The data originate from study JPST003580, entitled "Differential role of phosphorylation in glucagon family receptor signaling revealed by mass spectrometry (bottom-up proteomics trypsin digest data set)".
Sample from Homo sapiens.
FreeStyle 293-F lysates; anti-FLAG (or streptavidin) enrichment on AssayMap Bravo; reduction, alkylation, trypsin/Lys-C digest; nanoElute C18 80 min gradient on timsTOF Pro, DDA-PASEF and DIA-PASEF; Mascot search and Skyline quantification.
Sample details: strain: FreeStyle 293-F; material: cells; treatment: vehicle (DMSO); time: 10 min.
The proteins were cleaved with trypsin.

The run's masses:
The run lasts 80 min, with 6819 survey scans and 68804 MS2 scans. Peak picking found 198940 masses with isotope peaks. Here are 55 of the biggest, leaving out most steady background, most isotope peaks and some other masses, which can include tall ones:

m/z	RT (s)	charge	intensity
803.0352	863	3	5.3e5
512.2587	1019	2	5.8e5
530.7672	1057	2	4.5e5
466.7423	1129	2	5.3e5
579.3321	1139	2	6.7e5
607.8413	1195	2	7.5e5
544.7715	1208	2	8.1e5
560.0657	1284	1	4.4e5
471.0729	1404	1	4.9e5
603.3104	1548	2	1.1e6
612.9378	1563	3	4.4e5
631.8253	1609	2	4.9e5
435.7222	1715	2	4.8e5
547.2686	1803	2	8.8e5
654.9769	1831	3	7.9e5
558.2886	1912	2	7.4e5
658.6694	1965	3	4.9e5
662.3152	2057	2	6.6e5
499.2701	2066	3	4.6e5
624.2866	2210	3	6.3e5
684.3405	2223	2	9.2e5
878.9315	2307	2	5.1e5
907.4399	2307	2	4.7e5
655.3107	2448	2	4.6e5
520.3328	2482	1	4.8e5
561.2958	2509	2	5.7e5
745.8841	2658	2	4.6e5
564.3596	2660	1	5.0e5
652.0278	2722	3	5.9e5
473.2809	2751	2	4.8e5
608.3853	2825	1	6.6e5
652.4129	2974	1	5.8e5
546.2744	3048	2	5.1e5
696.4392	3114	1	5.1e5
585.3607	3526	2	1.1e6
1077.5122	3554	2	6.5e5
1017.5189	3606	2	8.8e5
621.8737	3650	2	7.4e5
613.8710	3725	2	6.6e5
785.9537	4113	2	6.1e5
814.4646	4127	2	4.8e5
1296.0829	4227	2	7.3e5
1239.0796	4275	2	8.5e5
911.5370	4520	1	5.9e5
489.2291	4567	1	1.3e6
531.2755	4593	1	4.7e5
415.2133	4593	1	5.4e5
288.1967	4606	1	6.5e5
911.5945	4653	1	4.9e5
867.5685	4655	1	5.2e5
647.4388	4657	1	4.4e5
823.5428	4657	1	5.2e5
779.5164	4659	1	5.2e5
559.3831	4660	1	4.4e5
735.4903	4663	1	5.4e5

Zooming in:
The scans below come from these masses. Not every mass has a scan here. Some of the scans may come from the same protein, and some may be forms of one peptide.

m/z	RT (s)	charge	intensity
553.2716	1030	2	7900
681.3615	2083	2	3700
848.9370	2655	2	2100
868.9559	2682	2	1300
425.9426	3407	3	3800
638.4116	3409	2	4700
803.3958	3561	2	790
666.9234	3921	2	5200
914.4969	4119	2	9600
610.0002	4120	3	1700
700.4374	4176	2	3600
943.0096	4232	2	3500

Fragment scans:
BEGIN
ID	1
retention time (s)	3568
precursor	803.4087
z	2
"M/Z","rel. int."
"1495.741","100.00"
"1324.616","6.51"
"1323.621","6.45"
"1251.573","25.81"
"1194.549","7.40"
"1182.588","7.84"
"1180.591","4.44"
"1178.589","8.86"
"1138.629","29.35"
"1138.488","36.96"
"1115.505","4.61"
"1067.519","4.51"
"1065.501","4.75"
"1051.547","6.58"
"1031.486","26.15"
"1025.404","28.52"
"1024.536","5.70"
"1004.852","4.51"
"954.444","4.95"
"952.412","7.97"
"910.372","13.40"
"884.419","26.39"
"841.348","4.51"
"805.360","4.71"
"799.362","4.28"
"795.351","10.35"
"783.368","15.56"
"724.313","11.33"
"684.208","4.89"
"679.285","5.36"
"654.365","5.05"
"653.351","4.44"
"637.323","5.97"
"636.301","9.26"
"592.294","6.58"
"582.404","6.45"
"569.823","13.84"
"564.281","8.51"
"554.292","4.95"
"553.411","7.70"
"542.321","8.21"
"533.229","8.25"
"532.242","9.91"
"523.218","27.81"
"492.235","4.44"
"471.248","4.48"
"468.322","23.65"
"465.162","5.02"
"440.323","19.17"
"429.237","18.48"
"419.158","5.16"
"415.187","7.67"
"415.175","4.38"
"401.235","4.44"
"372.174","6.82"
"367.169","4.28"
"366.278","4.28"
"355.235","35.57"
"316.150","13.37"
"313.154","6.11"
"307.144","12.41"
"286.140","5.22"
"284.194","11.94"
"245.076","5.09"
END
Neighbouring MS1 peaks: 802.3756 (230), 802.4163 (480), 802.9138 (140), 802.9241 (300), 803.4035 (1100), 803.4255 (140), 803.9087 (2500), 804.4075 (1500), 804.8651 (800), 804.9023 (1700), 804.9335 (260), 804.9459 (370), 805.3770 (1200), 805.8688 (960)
Best candidate: GIIAILDDAC(cam)M(ox)NVGK
Posterior probability: 99%
From: Unconventional myosin-Id (MYO1D, O94832)
Labelled peaks: y5 (564.281) | y6 (724.313) | y7 (795.351) | y8 (910.372) | y9 (1025.404) | y10 (1138.488) | y11 (1251.573) | b3 (284.194) | b4 (355.235) | b5 (468.322) | a5 (440.323)

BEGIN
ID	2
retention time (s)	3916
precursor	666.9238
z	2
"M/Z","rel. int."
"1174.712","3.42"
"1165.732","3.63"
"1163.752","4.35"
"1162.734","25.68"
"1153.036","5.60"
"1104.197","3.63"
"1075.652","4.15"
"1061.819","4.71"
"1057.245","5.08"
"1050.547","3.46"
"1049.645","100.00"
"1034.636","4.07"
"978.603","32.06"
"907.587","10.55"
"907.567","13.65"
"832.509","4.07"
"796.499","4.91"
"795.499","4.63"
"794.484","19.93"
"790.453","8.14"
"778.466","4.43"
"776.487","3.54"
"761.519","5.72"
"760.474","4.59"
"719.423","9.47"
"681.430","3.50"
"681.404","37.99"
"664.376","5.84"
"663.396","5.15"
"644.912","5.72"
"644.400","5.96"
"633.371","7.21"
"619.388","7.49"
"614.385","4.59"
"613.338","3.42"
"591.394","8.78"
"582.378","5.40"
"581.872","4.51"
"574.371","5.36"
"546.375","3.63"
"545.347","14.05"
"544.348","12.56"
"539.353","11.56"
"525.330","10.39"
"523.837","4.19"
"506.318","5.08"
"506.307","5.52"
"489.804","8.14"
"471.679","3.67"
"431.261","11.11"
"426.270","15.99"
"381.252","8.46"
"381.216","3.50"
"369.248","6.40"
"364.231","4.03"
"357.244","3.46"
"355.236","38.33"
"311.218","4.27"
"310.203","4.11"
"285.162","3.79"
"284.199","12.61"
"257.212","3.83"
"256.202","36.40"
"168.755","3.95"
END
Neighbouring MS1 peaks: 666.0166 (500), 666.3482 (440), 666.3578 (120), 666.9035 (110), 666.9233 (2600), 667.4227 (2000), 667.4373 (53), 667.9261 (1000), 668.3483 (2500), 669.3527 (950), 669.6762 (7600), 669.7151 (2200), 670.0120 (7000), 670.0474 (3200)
Best candidate: (cam)-ILAAILHLGNLK
Posterior probability: 85%
From: Unconventional myosin-Id (MYO1D, O94832)
Labelled peaks: y4 (431.261) | y5 (544.348) | y6 (681.404) | y7 (794.484) | y8 (907.567) | y9 (978.603) | y9++ (489.804) | y10 (1049.645) | y10++ (525.330) | y11 (1162.734) | y11++ (581.872) | b2 (284.199) | b3 (355.236) | b4 (426.270) | b5 (539.353) | y6-NH3 (664.376) | a2 (256.202) | internal-LAAI (369.248) | y11++ isotope (582.378)

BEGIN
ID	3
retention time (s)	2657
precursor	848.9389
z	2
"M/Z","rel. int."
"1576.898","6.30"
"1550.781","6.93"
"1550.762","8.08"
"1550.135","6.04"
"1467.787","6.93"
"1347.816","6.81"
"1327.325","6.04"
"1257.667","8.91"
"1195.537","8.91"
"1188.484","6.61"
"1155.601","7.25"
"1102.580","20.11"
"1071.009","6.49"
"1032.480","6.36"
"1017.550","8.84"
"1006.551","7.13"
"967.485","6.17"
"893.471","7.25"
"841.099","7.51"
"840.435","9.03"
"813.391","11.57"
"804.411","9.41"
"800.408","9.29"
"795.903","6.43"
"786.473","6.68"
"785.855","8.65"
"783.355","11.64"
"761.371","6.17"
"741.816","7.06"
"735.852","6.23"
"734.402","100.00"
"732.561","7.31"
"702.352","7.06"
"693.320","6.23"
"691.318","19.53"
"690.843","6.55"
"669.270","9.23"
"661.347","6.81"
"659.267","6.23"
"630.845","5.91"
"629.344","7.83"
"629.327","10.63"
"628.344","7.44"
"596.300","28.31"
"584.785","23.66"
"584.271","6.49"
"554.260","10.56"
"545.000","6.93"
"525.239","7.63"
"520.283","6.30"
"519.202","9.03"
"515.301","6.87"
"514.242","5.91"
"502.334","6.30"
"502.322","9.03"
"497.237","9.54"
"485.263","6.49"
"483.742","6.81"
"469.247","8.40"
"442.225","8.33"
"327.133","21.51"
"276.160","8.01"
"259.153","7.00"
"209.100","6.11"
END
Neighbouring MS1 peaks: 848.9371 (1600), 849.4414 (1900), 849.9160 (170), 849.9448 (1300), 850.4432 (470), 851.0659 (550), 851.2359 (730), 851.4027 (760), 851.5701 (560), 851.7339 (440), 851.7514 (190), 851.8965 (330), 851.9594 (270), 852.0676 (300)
Best candidate: (cam)-GDPIGGHINNYLLEK
Posterior probability: 70%
From: Unconventional myosin-Id (MYO1D, O94832), if the peptide is right
Labelled peaks: y2 (276.160) | y4 (502.322) | y7 (893.471) | y8 (1006.551) | y11 (1257.667) | y11++ (629.327) | y13 (1467.787) | y13++ (734.402) | b3 (327.133) | b5 (497.237) | b6 (554.260) | b7 (691.318) | b8 (804.411) | b10 (1032.480) | b11 (1195.537) | b14 (1550.762) | b13-H2O++ (702.352) | precursor-NH3++ (840.435)

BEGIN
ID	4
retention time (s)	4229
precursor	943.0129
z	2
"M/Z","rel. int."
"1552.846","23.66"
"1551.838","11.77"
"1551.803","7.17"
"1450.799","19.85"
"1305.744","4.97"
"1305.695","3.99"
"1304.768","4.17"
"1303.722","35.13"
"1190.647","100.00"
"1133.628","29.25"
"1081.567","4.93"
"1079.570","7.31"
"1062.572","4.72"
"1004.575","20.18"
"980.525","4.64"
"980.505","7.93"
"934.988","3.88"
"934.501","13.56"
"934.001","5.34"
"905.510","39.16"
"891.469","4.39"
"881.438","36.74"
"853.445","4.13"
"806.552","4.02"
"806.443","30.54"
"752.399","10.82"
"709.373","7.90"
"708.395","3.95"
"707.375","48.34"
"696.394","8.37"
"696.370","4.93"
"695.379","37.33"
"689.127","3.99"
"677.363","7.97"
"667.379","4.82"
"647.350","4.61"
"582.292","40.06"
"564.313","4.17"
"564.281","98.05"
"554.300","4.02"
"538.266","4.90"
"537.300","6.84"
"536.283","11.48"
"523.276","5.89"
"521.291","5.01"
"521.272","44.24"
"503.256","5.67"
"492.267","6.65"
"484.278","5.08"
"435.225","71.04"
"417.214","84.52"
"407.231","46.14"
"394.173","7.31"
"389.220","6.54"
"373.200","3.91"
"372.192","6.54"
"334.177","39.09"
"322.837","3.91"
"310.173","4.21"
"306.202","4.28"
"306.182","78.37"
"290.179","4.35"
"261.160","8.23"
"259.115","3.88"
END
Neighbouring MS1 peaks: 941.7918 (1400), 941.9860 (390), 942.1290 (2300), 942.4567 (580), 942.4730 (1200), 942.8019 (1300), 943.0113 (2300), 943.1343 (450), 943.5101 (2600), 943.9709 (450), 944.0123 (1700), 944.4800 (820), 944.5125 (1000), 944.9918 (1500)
Best candidate: (cam)-IYTFIGEVVVSVNPYK
Posterior probability: 75%
From: Unconventional myosin-Id (MYO1D, O94832), if the peptide is right
Labelled peaks: y2 (310.173) | y3 (407.231) | y4 (521.272) | y6 (707.375) | y7 (806.443) | y8 (905.510) | y9 (1004.575) | y10 (1133.628) | y11 (1190.647) | y12 (1303.722) | y13 (1450.799) | y14 (1551.838) | b2 (334.177) | b3 (435.225) | b4 (582.292) | b5 (695.379) | b6 (752.399) | b7 (881.438) | b8 (980.505) | b9 (1079.570) | y3-H2O (389.220) | b3-H2O (417.214) | b4-H2O (564.281) | b5-H2O (677.363) | a2 (306.182) | a4 (554.300) | a5 (667.379) | a7 (853.445) | precursor-H2O++ (934.001) | precursor-NH3++ (934.501) | internal-FI (261.160)

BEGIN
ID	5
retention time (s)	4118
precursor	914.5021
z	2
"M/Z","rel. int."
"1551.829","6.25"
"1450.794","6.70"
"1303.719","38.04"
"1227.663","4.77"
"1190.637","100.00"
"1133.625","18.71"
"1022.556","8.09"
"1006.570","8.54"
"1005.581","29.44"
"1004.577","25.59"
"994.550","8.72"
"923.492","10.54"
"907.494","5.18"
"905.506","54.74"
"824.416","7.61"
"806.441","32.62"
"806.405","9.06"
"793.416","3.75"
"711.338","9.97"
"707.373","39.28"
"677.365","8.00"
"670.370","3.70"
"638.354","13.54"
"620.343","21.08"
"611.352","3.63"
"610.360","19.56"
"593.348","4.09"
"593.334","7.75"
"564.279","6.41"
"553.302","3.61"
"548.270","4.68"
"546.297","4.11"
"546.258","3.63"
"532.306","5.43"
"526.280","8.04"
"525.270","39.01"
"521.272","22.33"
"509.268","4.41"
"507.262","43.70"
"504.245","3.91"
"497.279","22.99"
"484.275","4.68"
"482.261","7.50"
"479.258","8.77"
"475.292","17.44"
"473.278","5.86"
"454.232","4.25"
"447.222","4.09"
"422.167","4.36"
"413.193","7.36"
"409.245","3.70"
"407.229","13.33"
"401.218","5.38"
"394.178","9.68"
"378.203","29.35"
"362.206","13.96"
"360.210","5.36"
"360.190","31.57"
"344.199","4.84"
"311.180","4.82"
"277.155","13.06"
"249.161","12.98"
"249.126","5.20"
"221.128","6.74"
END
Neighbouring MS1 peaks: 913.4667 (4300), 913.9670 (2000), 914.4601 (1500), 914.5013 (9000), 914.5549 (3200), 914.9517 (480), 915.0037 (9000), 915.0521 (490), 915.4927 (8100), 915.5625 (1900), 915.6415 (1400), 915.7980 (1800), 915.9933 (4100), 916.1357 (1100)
Best candidate: IYTFIGEVVVSVNPYK
Posterior probability: 99%
From: Unconventional myosin-Id (MYO1D, O94832)
Labelled peaks: y3 (407.229) | y4 (521.272) | y5 (620.343) | y6 (707.373) | y7 (806.441) | y8 (905.506) | y9 (1004.577) | y10 (1133.625) | y11 (1190.637) | y12 (1303.719) | y13 (1450.794) | y14 (1551.829) | b2 (277.155) | b3 (378.203) | b4 (525.270) | b5 (638.354) | b7 (824.416) | b8 (923.492) | b9 (1022.556) | y4-NH3 (504.245) | b3-H2O (360.190) | b4-H2O (507.262) | b6-H2O (677.365) | b7-H2O (806.405) | a2 (249.161) | a4 (497.279) | a5 (610.360) | internal-TF-CO (221.128) | internal-TF (249.126) | internal-TFI-H2O (344.199) | internal-TFI (362.206) | internal-FIGE (447.222) | y9 isotope (1005.581)

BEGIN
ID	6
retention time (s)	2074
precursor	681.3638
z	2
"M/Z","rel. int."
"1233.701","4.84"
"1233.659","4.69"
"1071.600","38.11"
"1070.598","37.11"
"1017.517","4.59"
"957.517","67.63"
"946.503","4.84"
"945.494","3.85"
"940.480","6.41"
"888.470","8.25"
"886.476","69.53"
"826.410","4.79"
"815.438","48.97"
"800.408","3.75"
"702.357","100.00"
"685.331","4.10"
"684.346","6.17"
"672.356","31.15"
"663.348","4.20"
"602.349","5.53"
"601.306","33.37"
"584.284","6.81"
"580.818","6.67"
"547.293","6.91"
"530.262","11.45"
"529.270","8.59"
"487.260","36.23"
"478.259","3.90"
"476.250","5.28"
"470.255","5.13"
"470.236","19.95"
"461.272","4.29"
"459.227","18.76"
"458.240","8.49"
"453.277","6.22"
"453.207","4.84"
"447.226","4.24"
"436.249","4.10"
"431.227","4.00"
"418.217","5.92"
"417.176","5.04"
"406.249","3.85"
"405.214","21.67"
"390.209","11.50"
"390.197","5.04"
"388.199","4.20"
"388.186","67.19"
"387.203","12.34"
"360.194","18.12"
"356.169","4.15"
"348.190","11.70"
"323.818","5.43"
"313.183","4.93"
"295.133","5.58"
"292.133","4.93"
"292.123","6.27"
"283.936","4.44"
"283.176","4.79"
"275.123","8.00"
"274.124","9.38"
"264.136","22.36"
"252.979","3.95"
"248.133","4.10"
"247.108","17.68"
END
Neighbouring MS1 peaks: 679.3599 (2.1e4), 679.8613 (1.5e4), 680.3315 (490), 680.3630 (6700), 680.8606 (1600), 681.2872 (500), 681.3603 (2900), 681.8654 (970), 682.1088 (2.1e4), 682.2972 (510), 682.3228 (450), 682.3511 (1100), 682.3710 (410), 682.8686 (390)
Best candidate: QYIAAITNPSQR
Posterior probability: 99%
From: Unconventional myosin-Id (MYO1D, O94832)
Labelled peaks: y3 (390.209) | y4 (487.260) | y5 (601.306) | y6 (702.357) | y7 (815.438) | y8 (886.476) | y9 (957.517) | y10 (1070.598) | y11 (1233.659) | b2 (292.133) | b3 (405.214) | b4 (476.250) | b5 (547.293) | y4-NH3 (470.236) | y5-NH3 (584.284) | y6-H2O (684.346) | y6-NH3 (685.331) | y9-NH3 (940.480) | y9-H2O++ (470.255) | b2-H2O (274.124) | b3-H2O (387.203) | b3-NH3 (388.186) | b4-H2O (458.240) | b4-NH3 (459.227) | b5-H2O (529.270) | b5-NH3 (530.262) | a2 (264.136) | precursor-H2O++ (672.356) | internal-YIA (348.190) | y10 isotope (1071.600)

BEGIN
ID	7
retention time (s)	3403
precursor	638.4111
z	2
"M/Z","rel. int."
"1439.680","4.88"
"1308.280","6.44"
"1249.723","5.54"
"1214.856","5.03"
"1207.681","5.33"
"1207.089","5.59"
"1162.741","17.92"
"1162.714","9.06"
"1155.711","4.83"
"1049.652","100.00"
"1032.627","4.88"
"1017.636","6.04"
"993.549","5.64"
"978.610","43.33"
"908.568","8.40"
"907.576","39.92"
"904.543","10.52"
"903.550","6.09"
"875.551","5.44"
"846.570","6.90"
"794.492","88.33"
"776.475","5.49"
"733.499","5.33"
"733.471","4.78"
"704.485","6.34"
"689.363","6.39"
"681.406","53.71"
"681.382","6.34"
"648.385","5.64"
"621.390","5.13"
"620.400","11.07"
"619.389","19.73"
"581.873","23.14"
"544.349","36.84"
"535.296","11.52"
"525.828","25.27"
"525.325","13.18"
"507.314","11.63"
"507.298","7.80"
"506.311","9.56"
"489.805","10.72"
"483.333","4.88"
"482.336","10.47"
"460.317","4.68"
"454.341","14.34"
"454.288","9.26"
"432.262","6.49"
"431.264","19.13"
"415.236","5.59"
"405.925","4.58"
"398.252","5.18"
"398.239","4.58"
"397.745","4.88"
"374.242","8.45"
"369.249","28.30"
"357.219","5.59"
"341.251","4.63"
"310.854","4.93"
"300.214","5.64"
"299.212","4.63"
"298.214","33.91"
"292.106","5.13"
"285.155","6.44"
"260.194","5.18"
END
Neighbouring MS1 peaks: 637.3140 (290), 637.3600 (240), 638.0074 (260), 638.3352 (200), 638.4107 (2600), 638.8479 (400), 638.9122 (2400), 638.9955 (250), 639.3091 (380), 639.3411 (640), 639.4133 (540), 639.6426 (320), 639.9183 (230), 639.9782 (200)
Against scan 2, this peptide measures about 57.03 Da lighter. Recurring here: that scan's y7, y8, y9, y9++, y10, y10++, y11 and y11++. Moved by the same mass: scan 2's b3 to 298.214, b4 to 369.249, b5 to 482.336.
Best candidate: ILAAILHLGNLK
Posterior probability: 99%
From: Unconventional myosin-Id (MYO1D, O94832)
Labelled peaks: y2 (260.194) | y3 (374.242) | y4 (431.264) | y5 (544.349) | y6 (681.406) | y7 (794.492) | y7++ (397.745) | y8 (907.576) | y8++ (454.288) | y9 (978.610) | y9++ (489.805) | y10 (1049.652) | y10++ (525.325) | y11 (1162.741) | y11++ (581.873) | b3 (298.214) | b4 (369.249) | b5 (482.336) | y3-NH3 (357.219) | y10-NH3 (1032.627) | a5 (454.341) | internal-LGN (285.155) | internal-LGNL (398.239)

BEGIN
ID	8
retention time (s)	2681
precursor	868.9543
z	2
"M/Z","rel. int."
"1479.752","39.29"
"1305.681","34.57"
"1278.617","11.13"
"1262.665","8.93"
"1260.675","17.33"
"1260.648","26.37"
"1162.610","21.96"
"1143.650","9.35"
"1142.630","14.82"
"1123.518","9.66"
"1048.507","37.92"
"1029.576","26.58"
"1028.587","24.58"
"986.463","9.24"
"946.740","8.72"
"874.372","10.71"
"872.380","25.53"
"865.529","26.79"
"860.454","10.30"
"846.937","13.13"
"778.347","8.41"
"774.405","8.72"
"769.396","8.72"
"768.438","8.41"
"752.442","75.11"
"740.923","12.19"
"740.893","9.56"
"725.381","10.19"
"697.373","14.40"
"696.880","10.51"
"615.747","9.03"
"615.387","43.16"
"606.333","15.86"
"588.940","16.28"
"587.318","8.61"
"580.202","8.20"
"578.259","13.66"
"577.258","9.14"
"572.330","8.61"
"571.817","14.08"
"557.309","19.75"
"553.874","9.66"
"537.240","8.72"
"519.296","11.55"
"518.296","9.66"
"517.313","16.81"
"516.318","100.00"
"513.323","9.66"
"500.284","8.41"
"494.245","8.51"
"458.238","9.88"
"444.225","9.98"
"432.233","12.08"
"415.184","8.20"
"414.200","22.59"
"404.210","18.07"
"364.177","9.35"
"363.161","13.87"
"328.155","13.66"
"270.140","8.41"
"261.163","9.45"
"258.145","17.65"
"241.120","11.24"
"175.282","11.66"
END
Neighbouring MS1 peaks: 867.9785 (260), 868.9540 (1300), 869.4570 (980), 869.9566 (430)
Best candidate: (cam)-SLSSYNYIHVGAQLK
Posterior probability: 50%
From: Unconventional myosin-Id (MYO1D, O94832), if the peptide is right
Labelled peaks: y5 (516.318) | y6 (615.387) | y7 (752.442) | y8 (865.529) | y9 (1028.587) | y10 (1142.630) | y10++ (571.817) | y11 (1305.681) | y12++ (696.880) | y13 (1479.752) | b2 (258.145) | b7 (872.380) | b11 (1278.617) | b4-H2O (414.200) | b5-H2O (577.258) | precursor-NH3++ (860.454)

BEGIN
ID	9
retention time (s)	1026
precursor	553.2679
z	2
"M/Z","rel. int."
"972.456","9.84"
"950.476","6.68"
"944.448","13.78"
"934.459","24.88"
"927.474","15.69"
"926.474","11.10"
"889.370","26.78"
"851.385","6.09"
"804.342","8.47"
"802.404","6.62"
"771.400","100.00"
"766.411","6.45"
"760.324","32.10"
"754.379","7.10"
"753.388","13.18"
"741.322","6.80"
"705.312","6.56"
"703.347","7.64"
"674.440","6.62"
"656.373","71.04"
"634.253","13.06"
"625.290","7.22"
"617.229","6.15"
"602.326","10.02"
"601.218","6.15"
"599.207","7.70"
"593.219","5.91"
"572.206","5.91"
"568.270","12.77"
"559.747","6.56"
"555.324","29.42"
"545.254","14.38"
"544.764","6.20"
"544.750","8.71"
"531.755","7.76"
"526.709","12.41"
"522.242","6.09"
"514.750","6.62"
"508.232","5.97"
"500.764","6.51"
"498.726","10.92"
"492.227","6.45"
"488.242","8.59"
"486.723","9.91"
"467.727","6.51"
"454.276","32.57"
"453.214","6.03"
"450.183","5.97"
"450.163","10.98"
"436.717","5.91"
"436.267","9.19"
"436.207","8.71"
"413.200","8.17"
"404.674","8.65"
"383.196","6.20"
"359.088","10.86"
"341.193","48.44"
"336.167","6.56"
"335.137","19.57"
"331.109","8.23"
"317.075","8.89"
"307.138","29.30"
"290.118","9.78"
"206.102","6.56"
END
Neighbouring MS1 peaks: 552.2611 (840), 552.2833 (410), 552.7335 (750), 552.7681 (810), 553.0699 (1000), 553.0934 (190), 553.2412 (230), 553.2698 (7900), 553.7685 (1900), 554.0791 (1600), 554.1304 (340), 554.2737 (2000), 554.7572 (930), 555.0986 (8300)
Best candidate: (cam)-NYDTTIHGK
Posterior probability: 85%
From: Unconventional myosin-Id (MYO1D, O94832)
Labelled peaks: y3 (341.193) | y4 (454.276) | y5 (555.324) | y6 (656.373) | y7 (771.400) | y8 (934.459) | y8++ (467.727) | b2 (335.137) | b3 (450.163) | y4-H2O (436.267) | y7-H2O (753.388) | y7-NH3 (754.379) | b5-H2O (634.253) | a2 (307.138) | precursor-NH3++ (544.750)

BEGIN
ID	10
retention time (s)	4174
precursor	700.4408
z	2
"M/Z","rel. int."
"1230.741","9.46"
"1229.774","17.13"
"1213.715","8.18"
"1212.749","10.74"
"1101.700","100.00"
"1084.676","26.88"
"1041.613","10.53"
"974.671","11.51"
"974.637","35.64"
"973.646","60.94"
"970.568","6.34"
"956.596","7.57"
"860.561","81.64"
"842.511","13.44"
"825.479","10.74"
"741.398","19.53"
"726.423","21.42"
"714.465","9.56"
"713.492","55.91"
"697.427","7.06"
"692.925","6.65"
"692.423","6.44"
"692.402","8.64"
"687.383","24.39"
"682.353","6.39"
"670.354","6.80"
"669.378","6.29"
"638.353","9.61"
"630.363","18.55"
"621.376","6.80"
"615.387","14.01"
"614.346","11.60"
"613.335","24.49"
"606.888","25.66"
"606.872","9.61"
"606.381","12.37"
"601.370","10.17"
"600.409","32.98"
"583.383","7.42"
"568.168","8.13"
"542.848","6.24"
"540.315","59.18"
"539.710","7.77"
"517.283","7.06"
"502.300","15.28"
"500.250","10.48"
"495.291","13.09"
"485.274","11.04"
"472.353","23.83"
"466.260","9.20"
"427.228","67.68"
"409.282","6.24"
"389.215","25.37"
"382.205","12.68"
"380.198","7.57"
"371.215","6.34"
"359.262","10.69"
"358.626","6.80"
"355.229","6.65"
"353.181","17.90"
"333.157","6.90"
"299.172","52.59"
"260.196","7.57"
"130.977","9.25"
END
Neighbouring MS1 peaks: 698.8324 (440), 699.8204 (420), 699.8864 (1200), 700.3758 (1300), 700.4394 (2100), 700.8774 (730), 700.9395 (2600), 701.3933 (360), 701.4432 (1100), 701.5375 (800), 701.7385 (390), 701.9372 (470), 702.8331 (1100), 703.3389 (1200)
Best candidate: (cam)-LQQLFIQLVLK
Posterior probability: 90%
From: Unconventional myosin-Id (MYO1D, O94832)
Labelled peaks: y2 (260.196) | y3 (359.262) | y4 (472.353) | y5 (600.409) | y6 (713.492) | y7 (860.561) | y8 (973.646) | y9 (1101.700) | y10 (1229.774) | y10++ (615.387) | b2 (299.172) | b3 (427.228) | b4 (540.315) | b5 (687.383) | b8 (1041.613) | y5-NH3 (583.383) | y9-NH3 (1084.676) | y9-NH3++ (542.848) | y10-NH3 (1212.749) | y10-NH3++ (606.872) | b5-H2O (669.378) | b5-NH3 (670.354) | internal-QLFI (502.300)

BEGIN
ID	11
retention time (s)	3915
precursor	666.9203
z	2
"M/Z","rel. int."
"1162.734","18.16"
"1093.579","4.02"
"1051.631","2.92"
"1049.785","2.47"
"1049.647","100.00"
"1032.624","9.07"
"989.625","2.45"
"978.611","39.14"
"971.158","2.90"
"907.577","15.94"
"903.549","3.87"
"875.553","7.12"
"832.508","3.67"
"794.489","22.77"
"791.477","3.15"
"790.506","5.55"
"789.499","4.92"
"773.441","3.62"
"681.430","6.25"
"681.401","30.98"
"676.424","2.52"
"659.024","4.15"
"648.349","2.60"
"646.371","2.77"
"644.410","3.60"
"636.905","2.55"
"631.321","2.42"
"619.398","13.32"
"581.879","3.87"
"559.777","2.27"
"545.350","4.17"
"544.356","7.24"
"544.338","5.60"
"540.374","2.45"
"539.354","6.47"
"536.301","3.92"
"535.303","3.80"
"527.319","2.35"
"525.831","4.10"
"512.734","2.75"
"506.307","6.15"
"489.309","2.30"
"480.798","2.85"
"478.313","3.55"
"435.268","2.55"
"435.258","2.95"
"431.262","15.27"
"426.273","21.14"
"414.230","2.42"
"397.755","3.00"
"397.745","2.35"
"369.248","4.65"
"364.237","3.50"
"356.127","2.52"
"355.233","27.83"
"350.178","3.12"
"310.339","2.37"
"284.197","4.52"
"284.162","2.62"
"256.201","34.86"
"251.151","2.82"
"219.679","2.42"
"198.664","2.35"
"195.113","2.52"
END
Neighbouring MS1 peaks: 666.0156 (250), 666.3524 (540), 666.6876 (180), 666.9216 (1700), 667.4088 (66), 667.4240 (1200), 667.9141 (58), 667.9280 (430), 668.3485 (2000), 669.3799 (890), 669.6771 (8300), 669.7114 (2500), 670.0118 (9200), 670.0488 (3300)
Same precursor as scan 2 and at about the same time. Shared peaks include that scan's y5, y6, y7, y8, y9, y10, y11 and y11++.
Best candidate: (cam)-ILAAILHLGNLK
Posterior probability: 85%
From: Unconventional myosin-Id (MYO1D, O94832)
Labelled peaks: y4 (431.262) | y5 (544.338) | y6 (681.401) | y7 (794.489) | y7++ (397.745) | y8 (907.577) | y9 (978.611) | y10 (1049.647) | y11 (1162.734) | y11++ (581.879) | b2 (284.197) | b3 (355.233) | b4 (426.273) | b5 (539.354) | b7 (789.499) | y4-NH3 (414.230) | y5-NH3 (527.319) | y10-NH3 (1032.624) | a2 (256.201) | internal-LH (251.151) | internal-ILH (364.237) | internal-LAAI (369.248) | internal-AILH (435.268)

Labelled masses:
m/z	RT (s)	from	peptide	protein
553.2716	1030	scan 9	(cam)-NYDTTIHGK	MYO1D
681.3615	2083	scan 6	QYIAAITNPSQR	MYO1D
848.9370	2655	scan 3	(cam)-GDPIGGHINNYLLEK (uncertain)	MYO1D, if the peptide is right
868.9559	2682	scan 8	(cam)-SLSSYNYIHVGAQLK (uncertain)	MYO1D, if the peptide is right
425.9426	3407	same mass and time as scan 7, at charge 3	ILAAILHLGNLK	MYO1D
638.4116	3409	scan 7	ILAAILHLGNLK	MYO1D
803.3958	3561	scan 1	GIIAILDDAC(cam)M(ox)NVGK	MYO1D
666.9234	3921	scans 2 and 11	(cam)-ILAAILHLGNLK	MYO1D
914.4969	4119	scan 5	IYTFIGEVVVSVNPYK	MYO1D
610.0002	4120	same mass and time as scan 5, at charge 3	IYTFIGEVVVSVNPYK	MYO1D
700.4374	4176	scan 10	(cam)-LQQLFIQLVLK	MYO1D
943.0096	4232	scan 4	(cam)-IYTFIGEVVVSVNPYK (uncertain)	MYO1D, if the peptide is right

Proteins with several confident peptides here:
- Scans 1, 2, 5, 6, 7, 9, 10 and 11: 6 peptides of Unconventional myosin-Id (MYO1D, O94832). These scans cover residues 38-53, 117-128, 270-281, 367-375, 407-417 and 451-465 of its 1006 residues. Scans 3, 4 and 8 may belong here too.